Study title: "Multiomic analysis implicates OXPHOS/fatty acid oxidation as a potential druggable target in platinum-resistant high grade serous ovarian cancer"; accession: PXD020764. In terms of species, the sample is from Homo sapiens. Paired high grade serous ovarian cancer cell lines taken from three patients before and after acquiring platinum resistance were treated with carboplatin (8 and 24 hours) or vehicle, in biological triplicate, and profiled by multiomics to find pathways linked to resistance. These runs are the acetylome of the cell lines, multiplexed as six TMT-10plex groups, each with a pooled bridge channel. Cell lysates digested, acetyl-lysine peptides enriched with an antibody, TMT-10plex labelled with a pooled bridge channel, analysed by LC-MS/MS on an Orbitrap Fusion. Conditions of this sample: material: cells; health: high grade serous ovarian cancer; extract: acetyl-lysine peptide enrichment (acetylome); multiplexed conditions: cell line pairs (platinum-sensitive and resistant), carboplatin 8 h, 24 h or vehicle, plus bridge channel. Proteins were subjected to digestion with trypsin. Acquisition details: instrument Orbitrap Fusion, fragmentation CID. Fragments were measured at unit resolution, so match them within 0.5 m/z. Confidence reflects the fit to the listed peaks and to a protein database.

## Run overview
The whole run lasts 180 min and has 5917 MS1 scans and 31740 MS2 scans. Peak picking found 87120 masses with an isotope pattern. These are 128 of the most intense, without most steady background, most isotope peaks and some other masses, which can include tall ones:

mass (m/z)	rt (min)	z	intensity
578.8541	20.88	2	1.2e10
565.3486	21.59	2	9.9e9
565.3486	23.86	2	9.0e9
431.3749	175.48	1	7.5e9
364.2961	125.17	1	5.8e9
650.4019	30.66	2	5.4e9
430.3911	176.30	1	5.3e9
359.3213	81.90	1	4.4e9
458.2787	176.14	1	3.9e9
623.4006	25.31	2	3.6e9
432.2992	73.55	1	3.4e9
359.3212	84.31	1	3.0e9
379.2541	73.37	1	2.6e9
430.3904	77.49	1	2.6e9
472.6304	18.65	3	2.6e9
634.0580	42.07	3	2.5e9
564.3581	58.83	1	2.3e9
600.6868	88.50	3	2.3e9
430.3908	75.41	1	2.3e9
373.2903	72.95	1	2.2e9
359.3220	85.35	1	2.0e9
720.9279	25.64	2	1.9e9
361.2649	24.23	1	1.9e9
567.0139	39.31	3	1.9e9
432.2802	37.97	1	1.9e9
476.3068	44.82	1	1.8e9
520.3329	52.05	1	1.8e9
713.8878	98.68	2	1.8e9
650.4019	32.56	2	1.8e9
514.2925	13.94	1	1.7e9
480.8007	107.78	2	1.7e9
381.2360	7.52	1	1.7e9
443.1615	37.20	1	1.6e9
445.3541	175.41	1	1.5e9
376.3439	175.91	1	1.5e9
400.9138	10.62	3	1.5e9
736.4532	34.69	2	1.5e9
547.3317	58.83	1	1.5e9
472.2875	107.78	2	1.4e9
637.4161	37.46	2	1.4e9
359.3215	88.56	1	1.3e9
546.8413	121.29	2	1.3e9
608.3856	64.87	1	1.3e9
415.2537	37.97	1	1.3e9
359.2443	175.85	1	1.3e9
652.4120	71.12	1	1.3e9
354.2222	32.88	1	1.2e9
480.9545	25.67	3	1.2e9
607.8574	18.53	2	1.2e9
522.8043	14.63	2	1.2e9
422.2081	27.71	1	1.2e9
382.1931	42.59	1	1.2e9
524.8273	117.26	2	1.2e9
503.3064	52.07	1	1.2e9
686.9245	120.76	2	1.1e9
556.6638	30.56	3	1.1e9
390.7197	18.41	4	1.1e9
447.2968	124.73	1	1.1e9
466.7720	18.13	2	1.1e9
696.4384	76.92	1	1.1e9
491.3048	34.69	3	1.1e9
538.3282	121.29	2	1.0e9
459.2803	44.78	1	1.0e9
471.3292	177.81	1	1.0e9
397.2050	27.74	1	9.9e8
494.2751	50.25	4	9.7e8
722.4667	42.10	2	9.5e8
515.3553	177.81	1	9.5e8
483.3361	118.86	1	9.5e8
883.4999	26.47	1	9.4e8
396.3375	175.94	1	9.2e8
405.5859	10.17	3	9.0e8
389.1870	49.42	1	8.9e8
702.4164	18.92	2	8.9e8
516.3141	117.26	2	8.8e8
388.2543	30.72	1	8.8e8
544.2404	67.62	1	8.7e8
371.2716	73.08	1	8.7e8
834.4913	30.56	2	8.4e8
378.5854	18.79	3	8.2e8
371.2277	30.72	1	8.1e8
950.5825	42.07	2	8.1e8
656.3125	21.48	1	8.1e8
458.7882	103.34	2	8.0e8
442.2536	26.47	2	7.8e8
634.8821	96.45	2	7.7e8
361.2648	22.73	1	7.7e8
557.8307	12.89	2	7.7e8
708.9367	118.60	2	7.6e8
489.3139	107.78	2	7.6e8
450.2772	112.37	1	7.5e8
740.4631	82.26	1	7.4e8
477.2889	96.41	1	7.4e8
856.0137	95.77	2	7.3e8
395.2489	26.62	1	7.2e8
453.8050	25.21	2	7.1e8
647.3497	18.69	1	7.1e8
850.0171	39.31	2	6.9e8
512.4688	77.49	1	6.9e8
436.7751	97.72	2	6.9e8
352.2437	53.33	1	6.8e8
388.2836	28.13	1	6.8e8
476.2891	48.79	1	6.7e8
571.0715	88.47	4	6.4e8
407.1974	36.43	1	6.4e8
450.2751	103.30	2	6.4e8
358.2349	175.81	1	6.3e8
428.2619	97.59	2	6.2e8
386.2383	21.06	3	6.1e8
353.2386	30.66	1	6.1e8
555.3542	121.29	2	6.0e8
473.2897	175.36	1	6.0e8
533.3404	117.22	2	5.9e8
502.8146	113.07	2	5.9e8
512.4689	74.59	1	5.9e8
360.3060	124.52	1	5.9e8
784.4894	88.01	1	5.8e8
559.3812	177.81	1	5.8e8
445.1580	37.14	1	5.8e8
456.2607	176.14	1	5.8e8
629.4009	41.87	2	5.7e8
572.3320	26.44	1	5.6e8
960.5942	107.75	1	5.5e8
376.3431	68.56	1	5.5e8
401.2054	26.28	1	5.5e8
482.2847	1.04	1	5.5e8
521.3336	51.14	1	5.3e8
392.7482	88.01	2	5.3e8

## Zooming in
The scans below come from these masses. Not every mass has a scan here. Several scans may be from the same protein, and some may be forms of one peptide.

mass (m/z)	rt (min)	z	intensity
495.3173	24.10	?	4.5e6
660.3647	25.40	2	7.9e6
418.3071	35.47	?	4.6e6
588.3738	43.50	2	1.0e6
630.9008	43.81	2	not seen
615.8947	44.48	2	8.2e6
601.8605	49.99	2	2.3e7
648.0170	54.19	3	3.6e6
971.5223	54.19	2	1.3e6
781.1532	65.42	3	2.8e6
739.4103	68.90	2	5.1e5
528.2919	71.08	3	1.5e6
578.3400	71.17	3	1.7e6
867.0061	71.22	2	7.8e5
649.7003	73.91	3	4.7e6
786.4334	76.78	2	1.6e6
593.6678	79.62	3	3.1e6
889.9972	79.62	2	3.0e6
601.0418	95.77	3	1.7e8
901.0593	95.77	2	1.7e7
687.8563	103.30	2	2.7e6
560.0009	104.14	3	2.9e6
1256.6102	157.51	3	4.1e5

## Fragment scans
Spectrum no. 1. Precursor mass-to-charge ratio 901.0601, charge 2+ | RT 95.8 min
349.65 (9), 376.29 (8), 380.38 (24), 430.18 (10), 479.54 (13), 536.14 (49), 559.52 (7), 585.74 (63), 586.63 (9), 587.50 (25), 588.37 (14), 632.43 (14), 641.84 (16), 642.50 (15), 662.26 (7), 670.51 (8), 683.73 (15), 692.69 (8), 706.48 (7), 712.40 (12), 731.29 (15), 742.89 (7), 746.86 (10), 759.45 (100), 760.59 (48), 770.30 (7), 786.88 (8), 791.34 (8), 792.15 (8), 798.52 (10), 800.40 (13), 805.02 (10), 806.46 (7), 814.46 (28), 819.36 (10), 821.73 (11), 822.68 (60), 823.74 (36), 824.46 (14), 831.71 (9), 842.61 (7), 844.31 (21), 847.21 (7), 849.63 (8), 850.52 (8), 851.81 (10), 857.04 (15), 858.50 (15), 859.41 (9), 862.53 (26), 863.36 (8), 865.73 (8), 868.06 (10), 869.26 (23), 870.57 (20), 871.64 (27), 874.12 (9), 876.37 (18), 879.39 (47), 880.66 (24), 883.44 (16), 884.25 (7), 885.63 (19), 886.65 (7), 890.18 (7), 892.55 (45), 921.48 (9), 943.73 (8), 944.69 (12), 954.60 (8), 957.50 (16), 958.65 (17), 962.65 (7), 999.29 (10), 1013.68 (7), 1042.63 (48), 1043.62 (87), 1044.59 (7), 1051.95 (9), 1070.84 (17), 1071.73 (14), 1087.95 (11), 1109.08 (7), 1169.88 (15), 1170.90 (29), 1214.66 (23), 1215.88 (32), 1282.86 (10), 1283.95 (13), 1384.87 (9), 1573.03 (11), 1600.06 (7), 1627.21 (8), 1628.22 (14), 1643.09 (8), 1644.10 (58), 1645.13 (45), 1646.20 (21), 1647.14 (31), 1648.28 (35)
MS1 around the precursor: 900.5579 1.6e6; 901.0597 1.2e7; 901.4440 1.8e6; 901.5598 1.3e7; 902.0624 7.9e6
Ranked matches:
* (tmt)-K(tmt)GDVVIVLTGWR, confident
Assignments: 632.43 y(5) | 844.31 y(7) | 943.73 y(8) | 1042.63 y(9) | 1214.66 y(11) | 587.50 b(1) | 759.45 b(3) | 858.50 b(4) | 957.50 b(5) | 1070.84 b(6) | 536.14 b(6)++ | 1169.88 b(7) | 585.74 b(7)++ | 1282.86 b(8) | 559.52 a(1) | 731.29 y(6) or a(3) | 760.59 b(3) iso1 | 859.41 b(4) iso1 | 1071.73 b(6) iso1

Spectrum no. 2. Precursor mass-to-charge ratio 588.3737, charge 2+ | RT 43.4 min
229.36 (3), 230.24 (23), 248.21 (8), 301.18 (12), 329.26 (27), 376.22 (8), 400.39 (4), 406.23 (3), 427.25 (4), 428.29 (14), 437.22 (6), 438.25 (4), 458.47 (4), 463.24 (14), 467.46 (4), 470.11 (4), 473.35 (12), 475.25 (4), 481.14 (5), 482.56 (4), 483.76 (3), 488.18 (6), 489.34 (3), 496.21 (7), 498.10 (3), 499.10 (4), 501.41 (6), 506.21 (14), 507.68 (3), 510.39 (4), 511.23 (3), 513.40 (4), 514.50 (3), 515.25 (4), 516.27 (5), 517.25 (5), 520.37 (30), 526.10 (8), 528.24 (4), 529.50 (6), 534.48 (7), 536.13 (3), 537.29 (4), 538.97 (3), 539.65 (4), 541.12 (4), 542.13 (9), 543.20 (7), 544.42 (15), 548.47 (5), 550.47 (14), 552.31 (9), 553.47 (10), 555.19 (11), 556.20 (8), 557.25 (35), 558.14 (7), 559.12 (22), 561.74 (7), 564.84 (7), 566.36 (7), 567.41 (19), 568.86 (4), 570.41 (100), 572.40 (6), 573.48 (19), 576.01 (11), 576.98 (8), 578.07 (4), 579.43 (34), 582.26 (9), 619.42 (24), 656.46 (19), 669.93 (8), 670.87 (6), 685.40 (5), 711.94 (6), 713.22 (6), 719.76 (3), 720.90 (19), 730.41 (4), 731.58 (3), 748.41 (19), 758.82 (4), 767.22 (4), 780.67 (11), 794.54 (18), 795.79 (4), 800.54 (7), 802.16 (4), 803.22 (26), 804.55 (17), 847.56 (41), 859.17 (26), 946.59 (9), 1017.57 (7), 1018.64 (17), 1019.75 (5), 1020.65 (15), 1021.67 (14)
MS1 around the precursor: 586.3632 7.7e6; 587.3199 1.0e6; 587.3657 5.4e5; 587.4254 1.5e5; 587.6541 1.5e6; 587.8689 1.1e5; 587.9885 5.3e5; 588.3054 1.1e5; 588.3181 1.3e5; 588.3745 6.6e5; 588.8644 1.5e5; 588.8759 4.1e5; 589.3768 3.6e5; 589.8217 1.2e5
Ranked matches:
* (tmt)-VVEVGSK(tmt), confident
Assignments: 376.22 y(1) | 463.24 y(2) | 520.37 y(3) | 619.42 y(4) | 748.41 y(5) | 847.56 y(6) | 329.26 b(1) | 428.29 b(2) | 557.25 b(3) | 656.46 b(4) | 800.54 b(6) | 730.41 y(5)-H2O | 400.39 a(2) | 301.18 a(1) or y(4)-H2O++ | 579.43 precursor-H2O++ | 558.14 b(3) iso1

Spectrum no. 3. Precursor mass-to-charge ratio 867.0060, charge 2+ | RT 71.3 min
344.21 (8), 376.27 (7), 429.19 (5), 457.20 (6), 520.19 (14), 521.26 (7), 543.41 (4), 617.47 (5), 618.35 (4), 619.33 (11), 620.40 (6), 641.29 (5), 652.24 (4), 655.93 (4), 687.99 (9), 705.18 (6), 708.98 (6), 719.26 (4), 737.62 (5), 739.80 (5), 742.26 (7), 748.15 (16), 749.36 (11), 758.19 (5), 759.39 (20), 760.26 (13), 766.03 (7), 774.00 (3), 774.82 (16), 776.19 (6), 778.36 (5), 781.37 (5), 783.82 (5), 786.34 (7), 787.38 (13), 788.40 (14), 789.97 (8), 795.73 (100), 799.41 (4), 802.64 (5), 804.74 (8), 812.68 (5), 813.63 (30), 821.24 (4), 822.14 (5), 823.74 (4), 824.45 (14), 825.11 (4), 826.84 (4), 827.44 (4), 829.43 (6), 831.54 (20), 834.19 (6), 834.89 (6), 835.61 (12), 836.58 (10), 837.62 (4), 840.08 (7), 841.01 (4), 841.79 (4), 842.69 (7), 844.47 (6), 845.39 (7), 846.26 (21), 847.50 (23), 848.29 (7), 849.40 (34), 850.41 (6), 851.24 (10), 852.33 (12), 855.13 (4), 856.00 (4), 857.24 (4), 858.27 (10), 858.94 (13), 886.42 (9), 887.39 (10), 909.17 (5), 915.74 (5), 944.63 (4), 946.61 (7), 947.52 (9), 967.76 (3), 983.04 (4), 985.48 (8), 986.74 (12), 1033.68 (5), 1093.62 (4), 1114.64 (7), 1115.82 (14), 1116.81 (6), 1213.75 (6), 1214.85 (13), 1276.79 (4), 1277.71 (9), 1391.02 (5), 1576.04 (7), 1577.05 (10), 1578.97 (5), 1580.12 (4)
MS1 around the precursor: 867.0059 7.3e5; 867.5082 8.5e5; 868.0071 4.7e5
Compared with scan 2, this peptide measures about 557.26 Da heavier. The peaks in common include that scan's y(1), y(3), y(4) and y(6). Shifted by that mass: scan 2's b(1) to 886.42 (b(5) here), b(2) to 985.48 (b(6) here), b(3) to 1114.64 (b(7) here), b(4) to 1213.75 (b(8) here).
Ranked matches:
* (tmt)-NIC(cam)K(ac)VVEVGSK(tmt), fairly confident
Assignments: 376.27 y(1) | 520.19 y(3) | 619.33 y(4) | 847.50 y(6) | 946.61 y(7) | 1276.79 y(9) | 344.21 b(1) | 457.20 b(2) | 787.38 b(4) | 886.42 b(5) | 985.48 b(6) | 1114.64 b(7) | 1213.75 b(8) | 829.43 y(6)-H2O | 429.19 a(2) | 759.39 a(4) | 858.27 precursor-H2O++ | 858.94 precursor-NH3++

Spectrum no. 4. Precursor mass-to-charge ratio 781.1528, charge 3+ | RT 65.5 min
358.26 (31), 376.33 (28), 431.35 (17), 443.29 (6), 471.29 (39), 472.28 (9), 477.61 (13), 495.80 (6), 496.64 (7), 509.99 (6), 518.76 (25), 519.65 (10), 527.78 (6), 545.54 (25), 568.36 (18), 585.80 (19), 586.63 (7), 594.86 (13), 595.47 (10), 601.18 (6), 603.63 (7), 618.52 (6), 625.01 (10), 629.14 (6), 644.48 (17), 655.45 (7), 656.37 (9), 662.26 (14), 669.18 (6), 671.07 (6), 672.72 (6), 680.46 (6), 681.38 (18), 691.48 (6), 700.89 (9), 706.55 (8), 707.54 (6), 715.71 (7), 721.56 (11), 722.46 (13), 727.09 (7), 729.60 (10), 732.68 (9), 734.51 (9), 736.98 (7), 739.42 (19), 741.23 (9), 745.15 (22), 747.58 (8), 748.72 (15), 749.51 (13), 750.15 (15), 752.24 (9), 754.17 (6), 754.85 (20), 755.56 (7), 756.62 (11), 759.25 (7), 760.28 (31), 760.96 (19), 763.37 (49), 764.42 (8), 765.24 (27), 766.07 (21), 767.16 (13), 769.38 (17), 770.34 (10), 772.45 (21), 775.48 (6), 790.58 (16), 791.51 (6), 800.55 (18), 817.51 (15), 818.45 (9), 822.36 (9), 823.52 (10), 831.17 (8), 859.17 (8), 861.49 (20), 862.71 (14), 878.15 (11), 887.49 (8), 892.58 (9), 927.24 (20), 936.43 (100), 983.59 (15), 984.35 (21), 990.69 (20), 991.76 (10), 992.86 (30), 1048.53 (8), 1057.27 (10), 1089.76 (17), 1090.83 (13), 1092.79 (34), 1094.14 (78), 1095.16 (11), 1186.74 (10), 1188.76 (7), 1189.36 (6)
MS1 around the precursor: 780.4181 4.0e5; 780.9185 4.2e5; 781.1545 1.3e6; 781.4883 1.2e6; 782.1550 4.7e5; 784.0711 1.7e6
Ranked matches:
* (tmt)-QLPSQK(ac)TVVVEAGK(tmt)K(tmt), confident
Assignments: 376.33 y(1) | 790.58 y(3) | 861.49 y(4) | 431.35 y(4)++ | 990.69 y(5) | 495.80 y(5)++ | 1089.76 y(6) | 545.54 y(6)++ | 1188.76 y(7) | 594.86 y(7)++ | 644.48 y(8)++ | 887.49 y(12)++ | 936.43 y(13)++ | 992.86 y(14)++ | 358.26 b(1) | 471.29 b(2) | 568.36 b(3) | 655.45 b(4) | 527.78 b(7)++ | 741.23 b(11)++ | 443.29 a(2) | 983.59 b(14)++ or y(14)-H2O++ | 472.28 b(2) iso1 | 791.51 y(3) iso1 | 991.76 y(5) iso1 | 1090.83 y(6) iso1

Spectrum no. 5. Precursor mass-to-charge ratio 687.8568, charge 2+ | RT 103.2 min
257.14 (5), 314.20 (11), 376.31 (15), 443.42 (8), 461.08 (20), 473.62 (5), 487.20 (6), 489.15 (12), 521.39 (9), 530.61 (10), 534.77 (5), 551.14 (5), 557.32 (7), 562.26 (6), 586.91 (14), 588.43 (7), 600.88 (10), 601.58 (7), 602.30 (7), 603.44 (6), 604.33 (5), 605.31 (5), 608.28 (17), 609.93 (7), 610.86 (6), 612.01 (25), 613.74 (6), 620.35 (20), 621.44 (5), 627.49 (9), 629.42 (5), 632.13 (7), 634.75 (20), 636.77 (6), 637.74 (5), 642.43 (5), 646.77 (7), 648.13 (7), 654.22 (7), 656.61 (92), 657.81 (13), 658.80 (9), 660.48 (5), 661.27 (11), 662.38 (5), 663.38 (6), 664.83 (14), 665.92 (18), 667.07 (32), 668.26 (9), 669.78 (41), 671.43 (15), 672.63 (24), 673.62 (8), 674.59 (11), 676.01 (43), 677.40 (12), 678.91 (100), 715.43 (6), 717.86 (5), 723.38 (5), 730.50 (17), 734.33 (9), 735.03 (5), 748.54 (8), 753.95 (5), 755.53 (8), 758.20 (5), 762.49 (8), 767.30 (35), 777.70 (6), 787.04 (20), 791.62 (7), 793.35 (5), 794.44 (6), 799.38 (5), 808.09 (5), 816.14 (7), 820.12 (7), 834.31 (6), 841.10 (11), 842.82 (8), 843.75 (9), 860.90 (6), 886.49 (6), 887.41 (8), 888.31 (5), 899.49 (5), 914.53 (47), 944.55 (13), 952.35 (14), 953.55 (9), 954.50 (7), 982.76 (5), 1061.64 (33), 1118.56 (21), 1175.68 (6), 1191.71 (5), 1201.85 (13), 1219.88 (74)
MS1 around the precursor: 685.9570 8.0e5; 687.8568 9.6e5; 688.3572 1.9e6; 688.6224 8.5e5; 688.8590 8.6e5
Ranked matches:
* (tmt)-YQVFFFGTH, confident
Assignments: 257.14 y(2) | 314.20 y(3) | 461.08 y(4) | 608.28 y(5) | 755.53 y(6) | 521.39 b(2) | 620.35 b(3) | 767.30 b(4) | 914.53 b(5) | 1061.64 b(6) | 1118.56 b(7) | 1219.88 b(8) | 602.30 b(3)-H2O | 678.91 precursor-H2O++ | 621.44 b(3) iso1

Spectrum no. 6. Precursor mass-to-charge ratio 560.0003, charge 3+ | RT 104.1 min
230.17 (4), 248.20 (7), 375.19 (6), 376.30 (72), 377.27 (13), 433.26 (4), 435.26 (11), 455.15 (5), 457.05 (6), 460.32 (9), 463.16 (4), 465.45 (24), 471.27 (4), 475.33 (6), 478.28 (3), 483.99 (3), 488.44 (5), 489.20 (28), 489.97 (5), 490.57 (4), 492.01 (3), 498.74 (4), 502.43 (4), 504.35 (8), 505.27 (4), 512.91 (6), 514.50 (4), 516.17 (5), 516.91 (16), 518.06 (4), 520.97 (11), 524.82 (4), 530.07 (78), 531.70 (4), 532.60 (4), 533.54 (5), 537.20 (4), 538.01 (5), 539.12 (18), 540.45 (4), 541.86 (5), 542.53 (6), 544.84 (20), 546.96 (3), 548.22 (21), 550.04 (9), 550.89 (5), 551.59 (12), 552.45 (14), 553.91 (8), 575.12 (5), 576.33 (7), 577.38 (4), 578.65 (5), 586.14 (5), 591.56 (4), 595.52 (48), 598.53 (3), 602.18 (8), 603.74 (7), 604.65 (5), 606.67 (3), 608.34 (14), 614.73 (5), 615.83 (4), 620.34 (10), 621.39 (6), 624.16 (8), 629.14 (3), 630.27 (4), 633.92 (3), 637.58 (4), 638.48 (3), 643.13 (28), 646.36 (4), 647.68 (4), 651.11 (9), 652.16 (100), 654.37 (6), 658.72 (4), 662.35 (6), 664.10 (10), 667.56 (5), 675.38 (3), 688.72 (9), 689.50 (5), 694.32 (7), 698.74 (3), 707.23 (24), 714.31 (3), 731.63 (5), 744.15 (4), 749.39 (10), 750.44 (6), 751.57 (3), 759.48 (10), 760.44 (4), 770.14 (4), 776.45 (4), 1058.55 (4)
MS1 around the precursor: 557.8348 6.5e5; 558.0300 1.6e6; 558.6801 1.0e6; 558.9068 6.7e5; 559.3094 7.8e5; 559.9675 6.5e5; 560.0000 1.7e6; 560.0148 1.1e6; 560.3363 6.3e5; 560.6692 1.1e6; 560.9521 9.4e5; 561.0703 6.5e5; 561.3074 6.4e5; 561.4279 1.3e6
Ranked matches:
* (tmt)-SVETLK(ac)EMIK(tmt), confident
Assignments: 376.30 y(1) | 489.20 y(2) | 620.34 y(3) | 749.39 y(4) | 460.32 y(5)++ | 516.91 y(6)++ | 646.36 b(4) | 759.48 b(5) | 465.45 b(6)++ | 1058.55 b(7) | 530.07 b(7)++ | 595.52 b(8)++ | 652.16 b(9)++ | 520.97 b(7)-H2O++ | 553.91 precursor-H2O+++ | 377.27 y(1) iso1 | 621.39 y(3) iso1 | 750.44 y(4) iso1 | 760.44 b(5) iso1

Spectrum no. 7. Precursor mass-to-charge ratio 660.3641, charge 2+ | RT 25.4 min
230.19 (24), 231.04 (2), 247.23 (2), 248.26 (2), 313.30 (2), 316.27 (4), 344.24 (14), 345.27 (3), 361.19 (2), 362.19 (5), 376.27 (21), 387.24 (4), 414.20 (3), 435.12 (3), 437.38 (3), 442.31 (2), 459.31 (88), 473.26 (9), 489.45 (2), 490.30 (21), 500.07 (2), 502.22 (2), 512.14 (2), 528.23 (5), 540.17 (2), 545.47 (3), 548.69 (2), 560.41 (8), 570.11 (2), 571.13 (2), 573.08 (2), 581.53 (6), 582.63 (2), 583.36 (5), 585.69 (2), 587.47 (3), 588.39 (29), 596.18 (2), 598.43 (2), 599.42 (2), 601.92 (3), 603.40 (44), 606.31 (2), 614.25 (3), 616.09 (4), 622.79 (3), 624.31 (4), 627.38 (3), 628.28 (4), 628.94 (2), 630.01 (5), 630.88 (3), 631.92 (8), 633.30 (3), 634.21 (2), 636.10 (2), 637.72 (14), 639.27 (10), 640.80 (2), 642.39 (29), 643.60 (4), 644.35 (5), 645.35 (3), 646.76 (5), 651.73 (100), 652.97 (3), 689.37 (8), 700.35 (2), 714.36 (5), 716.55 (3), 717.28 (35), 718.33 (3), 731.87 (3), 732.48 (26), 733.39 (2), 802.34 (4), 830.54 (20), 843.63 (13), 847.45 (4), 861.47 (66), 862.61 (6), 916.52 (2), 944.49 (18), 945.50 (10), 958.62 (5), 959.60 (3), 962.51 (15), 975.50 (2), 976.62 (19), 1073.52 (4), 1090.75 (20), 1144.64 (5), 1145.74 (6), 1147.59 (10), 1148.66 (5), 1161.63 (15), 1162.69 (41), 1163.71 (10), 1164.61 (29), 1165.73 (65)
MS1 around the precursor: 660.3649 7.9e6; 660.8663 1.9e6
Ranked matches:
* (tmt)-NDEELNK(tmt), confident
Assignments: 376.27 y(1) | 490.30 y(2) | 603.40 y(3) | 732.48 y(4) | 861.47 y(5) | 976.62 y(6) | 344.24 b(1) | 459.31 b(2) | 588.39 b(3) | 717.28 b(4) | 830.54 b(5) | 944.49 b(6) | 473.26 y(2)-NH3 | 714.36 y(4)-H2O | 958.62 y(6)-H2O | 700.35 b(4)-NH3 | 316.27 a(1) | 560.41 a(3) | 689.37 a(4) | 916.52 a(6) | 651.73 precursor-H2O++ | 718.33 b(4) iso1 | 733.39 y(4) iso1 | 862.61 y(5) iso1 | 945.50 b(6) iso1

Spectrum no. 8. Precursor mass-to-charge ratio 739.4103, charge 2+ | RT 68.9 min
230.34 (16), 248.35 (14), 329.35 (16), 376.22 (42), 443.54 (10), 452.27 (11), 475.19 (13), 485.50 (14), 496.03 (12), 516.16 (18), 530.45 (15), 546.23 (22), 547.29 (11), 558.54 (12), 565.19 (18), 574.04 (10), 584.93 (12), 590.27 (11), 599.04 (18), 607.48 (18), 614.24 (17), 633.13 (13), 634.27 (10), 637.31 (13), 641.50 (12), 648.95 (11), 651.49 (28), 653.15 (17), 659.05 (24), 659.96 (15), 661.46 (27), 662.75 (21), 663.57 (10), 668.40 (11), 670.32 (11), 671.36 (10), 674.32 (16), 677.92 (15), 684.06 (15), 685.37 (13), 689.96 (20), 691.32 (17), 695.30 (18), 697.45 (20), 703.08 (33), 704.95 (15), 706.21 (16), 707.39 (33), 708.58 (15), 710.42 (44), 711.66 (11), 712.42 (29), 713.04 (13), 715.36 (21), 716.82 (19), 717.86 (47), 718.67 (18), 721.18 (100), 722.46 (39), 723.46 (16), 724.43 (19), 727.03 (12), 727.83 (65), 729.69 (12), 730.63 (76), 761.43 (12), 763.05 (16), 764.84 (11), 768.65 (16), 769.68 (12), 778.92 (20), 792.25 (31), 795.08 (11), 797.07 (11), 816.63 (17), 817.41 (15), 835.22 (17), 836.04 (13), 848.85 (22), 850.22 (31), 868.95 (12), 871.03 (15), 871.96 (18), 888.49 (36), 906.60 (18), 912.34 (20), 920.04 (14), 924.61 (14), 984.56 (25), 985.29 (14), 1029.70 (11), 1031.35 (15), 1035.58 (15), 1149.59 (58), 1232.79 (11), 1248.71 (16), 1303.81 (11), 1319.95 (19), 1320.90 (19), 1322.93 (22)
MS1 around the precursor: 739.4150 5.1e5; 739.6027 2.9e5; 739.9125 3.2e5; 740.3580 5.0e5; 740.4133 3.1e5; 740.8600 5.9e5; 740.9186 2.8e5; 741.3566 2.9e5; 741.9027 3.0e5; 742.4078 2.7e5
Ranked matches:
* (tmt)-VNFAMNVGK(ac)AR, fairly confident
Assignments: 888.49 y(8) | 1035.58 y(9) | 1149.59 y(10) | 329.35 b(1) | 590.27 b(3) | 661.46 b(4) | 792.25 b(5) | 906.60 b(6) | 1232.79 b(9) | 1303.81 b(10) | 730.63 precursor-H2O++

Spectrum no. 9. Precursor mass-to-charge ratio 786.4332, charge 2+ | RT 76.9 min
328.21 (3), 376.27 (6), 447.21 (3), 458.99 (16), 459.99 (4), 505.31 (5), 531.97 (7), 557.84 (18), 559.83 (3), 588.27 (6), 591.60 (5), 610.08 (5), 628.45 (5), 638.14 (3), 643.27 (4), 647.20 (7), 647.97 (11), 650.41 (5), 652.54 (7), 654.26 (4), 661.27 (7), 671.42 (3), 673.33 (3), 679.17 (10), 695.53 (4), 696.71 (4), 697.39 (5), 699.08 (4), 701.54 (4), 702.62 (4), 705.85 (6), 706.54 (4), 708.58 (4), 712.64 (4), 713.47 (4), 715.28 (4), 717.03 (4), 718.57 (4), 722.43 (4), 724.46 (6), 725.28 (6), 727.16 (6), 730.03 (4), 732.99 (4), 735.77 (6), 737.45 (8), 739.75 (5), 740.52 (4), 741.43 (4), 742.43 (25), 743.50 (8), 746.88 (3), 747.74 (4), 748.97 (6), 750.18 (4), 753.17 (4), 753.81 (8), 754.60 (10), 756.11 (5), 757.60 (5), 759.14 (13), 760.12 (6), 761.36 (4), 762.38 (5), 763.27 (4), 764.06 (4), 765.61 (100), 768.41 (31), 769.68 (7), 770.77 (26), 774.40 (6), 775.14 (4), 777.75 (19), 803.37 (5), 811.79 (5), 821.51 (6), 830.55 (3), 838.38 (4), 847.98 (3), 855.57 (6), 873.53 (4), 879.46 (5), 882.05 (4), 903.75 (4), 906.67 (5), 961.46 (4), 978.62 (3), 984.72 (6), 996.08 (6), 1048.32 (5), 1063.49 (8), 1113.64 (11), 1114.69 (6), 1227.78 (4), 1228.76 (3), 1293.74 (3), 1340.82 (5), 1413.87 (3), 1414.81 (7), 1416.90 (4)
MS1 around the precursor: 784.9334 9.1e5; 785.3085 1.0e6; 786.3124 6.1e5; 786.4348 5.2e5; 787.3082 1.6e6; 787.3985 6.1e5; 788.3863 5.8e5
Relative to scan 7, the neutral mass is about 252.14 Da heavier. Recurring here: that scan's b(2) and b(3). Shifted by that mass: that scan's y(1) to 628.45 (y(5) here), y(2) to 742.43 (y(6) here), y(3) to 855.57 (y(7) here), y(5) to 1113.64 (y(9) here).
Ranked matches:
* (tmt)-NDEELNK(ac)LLGR, confident
Assignments: 628.45 y(5) | 742.43 y(6) | 855.57 y(7) | 1113.64 y(9) | 458.99 b(2) | 588.27 b(3) | 1340.82 b(9) | 328.21 y(3)-NH3 | 777.75 precursor-H2O++ | 459.99 b(2) iso1 | 743.50 y(6) iso1

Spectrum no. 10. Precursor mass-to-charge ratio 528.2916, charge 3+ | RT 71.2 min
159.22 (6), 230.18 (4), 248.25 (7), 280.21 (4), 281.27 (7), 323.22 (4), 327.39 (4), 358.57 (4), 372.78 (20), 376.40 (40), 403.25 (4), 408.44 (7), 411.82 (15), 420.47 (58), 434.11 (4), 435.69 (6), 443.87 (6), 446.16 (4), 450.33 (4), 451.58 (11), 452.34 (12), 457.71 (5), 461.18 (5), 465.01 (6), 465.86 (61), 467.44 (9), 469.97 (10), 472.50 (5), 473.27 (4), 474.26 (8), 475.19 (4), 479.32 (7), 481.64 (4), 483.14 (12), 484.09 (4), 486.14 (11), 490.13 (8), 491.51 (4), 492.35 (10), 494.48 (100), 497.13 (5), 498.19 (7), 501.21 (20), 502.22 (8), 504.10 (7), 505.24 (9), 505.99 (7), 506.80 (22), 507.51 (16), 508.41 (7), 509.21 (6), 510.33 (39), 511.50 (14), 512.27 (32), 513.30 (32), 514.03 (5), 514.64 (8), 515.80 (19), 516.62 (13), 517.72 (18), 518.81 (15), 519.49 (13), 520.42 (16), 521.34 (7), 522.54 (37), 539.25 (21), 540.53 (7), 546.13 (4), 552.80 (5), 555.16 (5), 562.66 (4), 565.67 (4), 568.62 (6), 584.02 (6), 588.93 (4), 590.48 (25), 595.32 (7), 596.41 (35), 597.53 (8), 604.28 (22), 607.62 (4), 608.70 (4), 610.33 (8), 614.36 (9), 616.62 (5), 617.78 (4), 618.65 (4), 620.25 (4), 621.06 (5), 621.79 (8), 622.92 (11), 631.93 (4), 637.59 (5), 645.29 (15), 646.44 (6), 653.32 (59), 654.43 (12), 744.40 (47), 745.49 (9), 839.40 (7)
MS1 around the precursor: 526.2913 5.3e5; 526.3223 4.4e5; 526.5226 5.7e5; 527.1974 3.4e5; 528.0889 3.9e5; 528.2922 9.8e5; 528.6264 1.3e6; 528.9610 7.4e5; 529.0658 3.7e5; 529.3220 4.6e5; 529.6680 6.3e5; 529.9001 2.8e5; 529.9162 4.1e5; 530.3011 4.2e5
Ranked matches:
* (tmt)-HMFVWGGYK(tmt), confident
Assignments: 376.40 y(1) | 539.25 y(2) | 596.41 y(3) | 653.32 y(4) | 839.40 y(5) | 420.47 y(5)++ | 469.97 y(6)++ | 498.19 b(2) | 645.29 b(3) | 744.40 b(4) | 372.78 b(4)++ | 465.86 b(5)++ | 494.48 b(6)++ | 604.28 b(8)++ | 522.54 precursor-H2O+++ | 597.53 y(3) iso1 | 646.44 b(3) iso1 | 654.43 y(4) iso1 | 745.49 b(4) iso1

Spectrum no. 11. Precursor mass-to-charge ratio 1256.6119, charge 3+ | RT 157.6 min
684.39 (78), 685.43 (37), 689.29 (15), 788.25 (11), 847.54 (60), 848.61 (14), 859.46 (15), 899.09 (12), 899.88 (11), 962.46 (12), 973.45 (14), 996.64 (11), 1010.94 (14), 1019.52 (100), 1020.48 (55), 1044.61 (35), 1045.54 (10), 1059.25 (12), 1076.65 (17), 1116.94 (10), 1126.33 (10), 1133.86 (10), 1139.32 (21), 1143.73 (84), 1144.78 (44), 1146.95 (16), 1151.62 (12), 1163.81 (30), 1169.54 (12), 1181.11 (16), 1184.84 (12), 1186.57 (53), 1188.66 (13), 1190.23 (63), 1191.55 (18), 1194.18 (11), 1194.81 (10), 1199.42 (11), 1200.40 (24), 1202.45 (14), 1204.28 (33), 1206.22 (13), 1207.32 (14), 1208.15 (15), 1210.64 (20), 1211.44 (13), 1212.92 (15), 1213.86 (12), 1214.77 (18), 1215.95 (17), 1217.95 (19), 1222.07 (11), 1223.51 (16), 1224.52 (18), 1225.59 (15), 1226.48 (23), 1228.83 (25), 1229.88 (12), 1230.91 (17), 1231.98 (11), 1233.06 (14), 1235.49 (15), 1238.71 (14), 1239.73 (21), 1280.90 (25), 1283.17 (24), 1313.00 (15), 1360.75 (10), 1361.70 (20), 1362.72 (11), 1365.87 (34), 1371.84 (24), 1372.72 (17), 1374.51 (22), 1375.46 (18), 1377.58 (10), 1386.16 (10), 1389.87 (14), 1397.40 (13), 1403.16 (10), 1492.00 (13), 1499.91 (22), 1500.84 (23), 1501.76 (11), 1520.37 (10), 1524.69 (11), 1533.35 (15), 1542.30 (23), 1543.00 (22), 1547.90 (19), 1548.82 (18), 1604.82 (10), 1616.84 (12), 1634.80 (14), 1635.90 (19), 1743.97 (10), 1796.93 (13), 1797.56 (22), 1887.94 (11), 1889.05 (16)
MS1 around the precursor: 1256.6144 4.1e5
Ranked matches:
* (tmt)-AEGSDVANAVLDGADC(cam)IMLSGETAK(ac)GDYPLEAVR isolated at M+2, fairly confident
* (tmt)-AEGSDVAN(deam)AVLDGADC(cam)IMLSGETAK(ac)GDYPLEAVR isolated at M+1, doubtful
Assignments (first sequence): 684.39 y(6) | 847.54 y(7) | 962.46 y(8) | 1019.52 y(9) | 1547.90 y(14) | 1634.80 y(15) | 996.64 y(18)++ | 1076.65 y(19)++ | 1397.40 y(26)++ | 689.29 b(5) | 859.46 b(7) | 973.45 b(8) | 1044.61 b(9) | 1143.73 b(10) | 1371.84 b(12) | 1499.91 b(14) | 1887.94 b(17) | 1374.51 b(25)++ | 1616.84 y(15)-H2O | 1238.71 b(11)-H2O | 1239.73 b(11)-NH3 | 1361.70 y(12) or y(25)++ | 685.43 y(6) iso1 | 848.61 y(7) iso1 | 1020.48 y(9) iso1 | 1045.54 b(9) iso1 | 1144.78 b(10) iso1 | 1372.72 b(12) iso1 | 1500.84 b(14) iso1 | 1548.82 y(14) iso1 | 1889.05 b(17) iso1

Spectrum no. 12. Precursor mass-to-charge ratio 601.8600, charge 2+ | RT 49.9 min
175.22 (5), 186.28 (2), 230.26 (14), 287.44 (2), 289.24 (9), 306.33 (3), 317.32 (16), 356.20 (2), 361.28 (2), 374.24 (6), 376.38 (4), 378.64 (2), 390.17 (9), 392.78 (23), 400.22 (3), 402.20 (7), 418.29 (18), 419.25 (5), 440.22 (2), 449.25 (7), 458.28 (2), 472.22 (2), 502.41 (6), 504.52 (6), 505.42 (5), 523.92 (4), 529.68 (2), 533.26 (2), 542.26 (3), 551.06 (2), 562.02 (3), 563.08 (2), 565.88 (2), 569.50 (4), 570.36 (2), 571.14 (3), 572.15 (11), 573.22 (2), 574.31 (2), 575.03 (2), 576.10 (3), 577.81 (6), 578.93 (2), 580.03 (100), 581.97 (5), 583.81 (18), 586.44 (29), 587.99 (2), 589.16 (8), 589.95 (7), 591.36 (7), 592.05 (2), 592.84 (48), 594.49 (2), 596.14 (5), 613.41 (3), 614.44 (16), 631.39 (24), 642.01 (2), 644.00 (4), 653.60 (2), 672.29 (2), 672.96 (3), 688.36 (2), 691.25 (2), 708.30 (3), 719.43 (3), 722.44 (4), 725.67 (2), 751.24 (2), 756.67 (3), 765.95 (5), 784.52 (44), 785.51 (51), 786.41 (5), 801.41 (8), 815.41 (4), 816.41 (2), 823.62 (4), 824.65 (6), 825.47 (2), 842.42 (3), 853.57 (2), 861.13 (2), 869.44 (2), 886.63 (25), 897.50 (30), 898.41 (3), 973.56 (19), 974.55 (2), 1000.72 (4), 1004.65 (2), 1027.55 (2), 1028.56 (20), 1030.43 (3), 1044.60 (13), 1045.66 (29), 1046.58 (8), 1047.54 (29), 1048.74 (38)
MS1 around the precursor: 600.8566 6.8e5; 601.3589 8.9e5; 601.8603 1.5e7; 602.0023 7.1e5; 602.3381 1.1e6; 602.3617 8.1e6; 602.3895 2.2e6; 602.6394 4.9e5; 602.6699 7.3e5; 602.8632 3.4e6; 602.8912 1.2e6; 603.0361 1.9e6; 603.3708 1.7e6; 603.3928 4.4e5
Ranked matches:
* (tmt)-STPVK(ac)LMR, confident
Assignments: 175.22 y(1) | 306.33 y(2) | 589.16 y(4) | 688.36 y(5) | 785.51 y(6) | 886.63 y(7) | 317.32 b(1) | 418.29 b(2) | 614.44 b(4) | 784.52 b(5) | 392.78 b(5)++ | 897.50 b(6) | 1028.56 b(7) | 400.22 b(2)-H2O | 289.24 a(1) | 390.17 a(2) | 586.44 a(4) | 592.84 precursor-H2O++ | 786.41 y(6) iso1 | 898.41 b(6) iso1

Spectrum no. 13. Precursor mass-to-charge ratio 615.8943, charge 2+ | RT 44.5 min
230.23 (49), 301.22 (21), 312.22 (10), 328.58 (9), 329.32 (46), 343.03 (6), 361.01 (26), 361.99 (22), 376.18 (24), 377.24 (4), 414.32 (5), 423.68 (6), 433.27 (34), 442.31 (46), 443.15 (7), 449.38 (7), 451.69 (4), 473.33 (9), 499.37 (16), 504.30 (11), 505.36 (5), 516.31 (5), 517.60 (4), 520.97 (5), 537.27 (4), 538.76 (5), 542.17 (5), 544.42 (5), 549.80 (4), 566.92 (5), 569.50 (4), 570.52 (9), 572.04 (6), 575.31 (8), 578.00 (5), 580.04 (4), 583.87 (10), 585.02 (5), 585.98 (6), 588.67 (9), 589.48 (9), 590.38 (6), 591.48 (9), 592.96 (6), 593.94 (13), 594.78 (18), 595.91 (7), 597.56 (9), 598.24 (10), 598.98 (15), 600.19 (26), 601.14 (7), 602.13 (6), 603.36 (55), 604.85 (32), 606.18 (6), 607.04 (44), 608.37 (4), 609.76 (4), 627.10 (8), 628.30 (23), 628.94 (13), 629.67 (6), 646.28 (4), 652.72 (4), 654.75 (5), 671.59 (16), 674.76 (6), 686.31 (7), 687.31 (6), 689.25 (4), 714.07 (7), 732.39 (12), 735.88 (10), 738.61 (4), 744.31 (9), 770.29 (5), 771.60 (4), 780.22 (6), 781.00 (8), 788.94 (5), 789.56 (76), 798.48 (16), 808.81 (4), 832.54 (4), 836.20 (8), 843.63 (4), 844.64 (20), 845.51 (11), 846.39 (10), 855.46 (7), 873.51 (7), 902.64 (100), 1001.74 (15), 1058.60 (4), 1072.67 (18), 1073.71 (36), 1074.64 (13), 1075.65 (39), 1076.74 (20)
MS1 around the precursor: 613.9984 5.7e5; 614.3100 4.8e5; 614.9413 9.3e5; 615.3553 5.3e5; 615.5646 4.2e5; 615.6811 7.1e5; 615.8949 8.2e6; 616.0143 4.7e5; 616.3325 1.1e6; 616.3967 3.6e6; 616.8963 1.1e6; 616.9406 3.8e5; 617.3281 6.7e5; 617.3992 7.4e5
Ranked matches:
* (tmt)-VLGEK(ac)GK(tmt), confident
Assignments: 376.18 y(1) | 433.27 y(2) | 603.36 y(3) | 732.39 y(4) | 789.56 y(5) | 902.64 y(6) | 329.32 b(1) | 442.31 b(2) | 499.37 b(3) | 628.30 b(4) | 798.48 b(5) | 855.46 b(6) | 301.22 a(1) | 414.32 a(2) | 607.04 precursor-H2O++ | 377.24 y(1) iso1 | 443.15 b(2) iso1

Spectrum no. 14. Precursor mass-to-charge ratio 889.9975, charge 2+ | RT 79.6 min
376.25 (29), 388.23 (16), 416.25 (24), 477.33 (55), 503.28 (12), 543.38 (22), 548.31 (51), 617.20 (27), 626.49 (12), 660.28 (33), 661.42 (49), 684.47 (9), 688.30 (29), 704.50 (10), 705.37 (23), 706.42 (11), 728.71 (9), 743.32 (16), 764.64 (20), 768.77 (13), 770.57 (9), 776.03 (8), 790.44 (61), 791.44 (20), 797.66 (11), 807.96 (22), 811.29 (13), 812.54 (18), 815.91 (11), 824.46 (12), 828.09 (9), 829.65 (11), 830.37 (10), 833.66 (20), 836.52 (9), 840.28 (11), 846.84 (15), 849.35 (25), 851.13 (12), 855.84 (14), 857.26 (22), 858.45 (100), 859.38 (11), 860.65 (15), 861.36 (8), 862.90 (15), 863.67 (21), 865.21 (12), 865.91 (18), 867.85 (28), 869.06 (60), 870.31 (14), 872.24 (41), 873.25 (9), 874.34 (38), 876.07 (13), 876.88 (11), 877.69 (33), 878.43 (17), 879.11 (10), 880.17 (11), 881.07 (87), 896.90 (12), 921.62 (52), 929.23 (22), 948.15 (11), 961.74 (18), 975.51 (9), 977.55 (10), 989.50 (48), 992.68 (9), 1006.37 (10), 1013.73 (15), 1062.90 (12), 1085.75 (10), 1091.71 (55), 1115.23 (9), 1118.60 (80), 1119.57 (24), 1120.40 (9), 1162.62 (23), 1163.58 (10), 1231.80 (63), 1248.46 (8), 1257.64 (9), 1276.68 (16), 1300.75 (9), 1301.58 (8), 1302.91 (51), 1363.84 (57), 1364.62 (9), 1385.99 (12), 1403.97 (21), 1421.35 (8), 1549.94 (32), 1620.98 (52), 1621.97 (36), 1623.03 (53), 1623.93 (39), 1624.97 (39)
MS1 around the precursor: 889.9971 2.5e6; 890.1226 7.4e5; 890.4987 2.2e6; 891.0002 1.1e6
Ranked matches:
* (tmt)-WSNAK(ac)MEIATK(tmt), confident
Assignments: 376.25 y(1) | 477.33 y(2) | 548.31 y(3) | 661.42 y(4) | 790.44 y(5) | 921.62 y(6) | 1091.71 y(7) | 1162.62 y(8) | 1276.68 y(9) | 1363.84 y(10) | 416.25 b(1) | 503.28 b(2) | 617.20 b(3) | 688.30 b(4) | 858.45 b(5) | 989.50 b(6) | 1118.60 b(7) | 388.23 a(1) | 881.07 precursor-H2O++ | 791.44 y(5) iso1 | 859.38 b(5) iso1 | 1119.57 b(7) iso1 | 1163.58 y(8) iso1

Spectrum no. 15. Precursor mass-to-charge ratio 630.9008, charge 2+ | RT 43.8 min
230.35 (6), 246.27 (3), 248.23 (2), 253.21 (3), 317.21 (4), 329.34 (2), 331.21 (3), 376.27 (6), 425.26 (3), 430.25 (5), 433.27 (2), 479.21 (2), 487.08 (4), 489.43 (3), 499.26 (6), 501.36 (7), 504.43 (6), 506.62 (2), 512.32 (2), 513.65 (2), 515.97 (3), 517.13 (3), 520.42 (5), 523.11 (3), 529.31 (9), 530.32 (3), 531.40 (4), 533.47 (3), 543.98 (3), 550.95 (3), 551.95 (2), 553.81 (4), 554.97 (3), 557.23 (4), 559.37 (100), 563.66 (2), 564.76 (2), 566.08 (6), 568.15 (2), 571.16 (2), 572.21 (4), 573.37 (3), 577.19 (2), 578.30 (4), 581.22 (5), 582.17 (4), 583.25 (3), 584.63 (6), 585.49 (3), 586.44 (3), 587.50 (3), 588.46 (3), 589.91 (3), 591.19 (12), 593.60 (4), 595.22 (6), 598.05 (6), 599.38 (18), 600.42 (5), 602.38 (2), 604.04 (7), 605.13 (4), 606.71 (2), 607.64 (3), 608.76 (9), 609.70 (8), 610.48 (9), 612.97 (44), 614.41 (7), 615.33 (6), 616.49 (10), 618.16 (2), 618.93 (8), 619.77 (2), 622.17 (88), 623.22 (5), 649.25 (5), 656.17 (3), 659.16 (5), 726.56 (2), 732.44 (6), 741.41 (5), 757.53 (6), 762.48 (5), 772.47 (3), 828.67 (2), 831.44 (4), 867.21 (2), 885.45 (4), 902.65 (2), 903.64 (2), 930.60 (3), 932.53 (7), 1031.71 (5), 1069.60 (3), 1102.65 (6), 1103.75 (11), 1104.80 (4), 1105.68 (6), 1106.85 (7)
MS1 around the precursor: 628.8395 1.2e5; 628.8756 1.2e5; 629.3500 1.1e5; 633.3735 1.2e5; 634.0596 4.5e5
Ranked matches:
* (tmt)-TVVVEAGK(tmt), confident
Assignments: 376.27 y(1) | 433.27 y(2) | 504.43 y(3) | 732.44 y(5) | 930.60 y(7) | 331.21 b(1) | 430.25 b(2) | 529.31 b(3) | 757.53 b(5) | 828.67 b(6) | 885.45 b(7) | 616.49 y(4)-NH3 | 610.48 b(4)-H2O | 501.36 a(3) | 622.17 precursor-H2O++ | 530.32 b(3) iso1

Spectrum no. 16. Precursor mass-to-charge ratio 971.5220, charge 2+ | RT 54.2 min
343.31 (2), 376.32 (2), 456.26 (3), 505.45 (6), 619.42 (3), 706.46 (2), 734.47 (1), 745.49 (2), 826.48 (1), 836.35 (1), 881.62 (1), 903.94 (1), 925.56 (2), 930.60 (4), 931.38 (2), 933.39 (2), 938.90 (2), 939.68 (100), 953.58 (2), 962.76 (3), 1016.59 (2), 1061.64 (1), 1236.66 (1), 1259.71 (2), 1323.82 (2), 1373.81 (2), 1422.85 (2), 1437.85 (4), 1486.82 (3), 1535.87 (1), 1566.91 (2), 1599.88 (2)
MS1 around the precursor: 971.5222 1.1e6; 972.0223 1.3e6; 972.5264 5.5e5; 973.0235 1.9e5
Ranked matches:
* (tmt)-LIYSGK(ac)QM(ox)NDEK(tmt), confident
Assignments: 376.32 y(1) | 505.45 y(2) | 734.47 y(4) | 1323.82 y(9) | 1486.82 y(10) | 343.31 b(1) | 456.26 b(2) | 619.42 b(3) | 933.39 b(6) | 1061.64 b(7) | 1437.85 b(10) | 1566.91 b(11) | 962.76 precursor-H2O++

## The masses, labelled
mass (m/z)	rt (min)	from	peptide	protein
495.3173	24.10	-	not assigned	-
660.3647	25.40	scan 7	(tmt)-NDEELNK(tmt)	H2AC4 (or a close relative)
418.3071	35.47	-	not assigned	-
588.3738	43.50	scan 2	(tmt)-VVEVGSK(tmt)	PKM
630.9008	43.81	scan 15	(tmt)-TVVVEAGK(tmt)	TOX4
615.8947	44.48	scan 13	(tmt)-VLGEK(ac)GK(tmt)	PKM
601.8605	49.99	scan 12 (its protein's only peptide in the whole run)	(tmt)-STPVK(ac)LMR	MYBL1 (rests on one peptide)
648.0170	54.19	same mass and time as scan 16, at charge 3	(tmt)-LIYSGK(ac)QM(ox)NDEK(tmt)	NEDD8
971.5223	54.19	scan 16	(tmt)-LIYSGK(ac)QM(ox)NDEK(tmt)	NEDD8
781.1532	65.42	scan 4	(tmt)-QLPSQK(ac)TVVVEAGK(tmt)K(tmt)	TOX4
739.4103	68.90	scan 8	(tmt)-VNFAMNVGK(ac)AR	PKM
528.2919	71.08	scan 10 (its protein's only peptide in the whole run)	(tmt)-HMFVWGGYK(tmt)	KLHDC2 (rests on one peptide)
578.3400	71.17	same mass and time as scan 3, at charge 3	(tmt)-NIC(cam)K(ac)VVEVGSK(tmt)	PKM
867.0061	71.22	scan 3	(tmt)-NIC(cam)K(ac)VVEVGSK(tmt)	PKM
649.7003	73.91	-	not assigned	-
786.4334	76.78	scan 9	(tmt)-NDEELNK(ac)LLGR	H2AC4 (or a close relative)
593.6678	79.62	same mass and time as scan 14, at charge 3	(tmt)-WSNAK(ac)MEIATK(tmt)	PPA1
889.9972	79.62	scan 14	(tmt)-WSNAK(ac)MEIATK(tmt)	PPA1
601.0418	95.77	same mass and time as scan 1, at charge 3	(tmt)-K(tmt)GDVVIVLTGWR	PKM
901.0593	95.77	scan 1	(tmt)-K(tmt)GDVVIVLTGWR	PKM
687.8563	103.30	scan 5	(tmt)-YQVFFFGTH	HDGF (or a close relative)
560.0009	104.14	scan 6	(tmt)-SVETLK(ac)EMIK(tmt)	PKM
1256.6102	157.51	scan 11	(tmt)-AEGSDVANAVLDGADC(cam)IMLSGETAK(ac)GDYPLEAVR isolated at M+2	PKM

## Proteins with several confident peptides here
- Scans 1, 2, 3, 6, 8, 11 and 13: 7 peptides of Pyruvate kinase PKM (PKM, P14618). These scans cover residues 57-66, 163-173, 257-263, 343-376, 490-500 and 505-516 of its 531 residues.
- Scans 4 and 15: 2 peptides of TOX high mobility group box family member 4 (TOX4, O94842). These scans cover residues 194-208 of its 621 residues.
- Scans 7 and 9: 2 peptides of Histone H2A type 1-B/E (H2AC4, P04908). These scans cover residues 90-100 of its 130 residues. Each could also come from a close relative.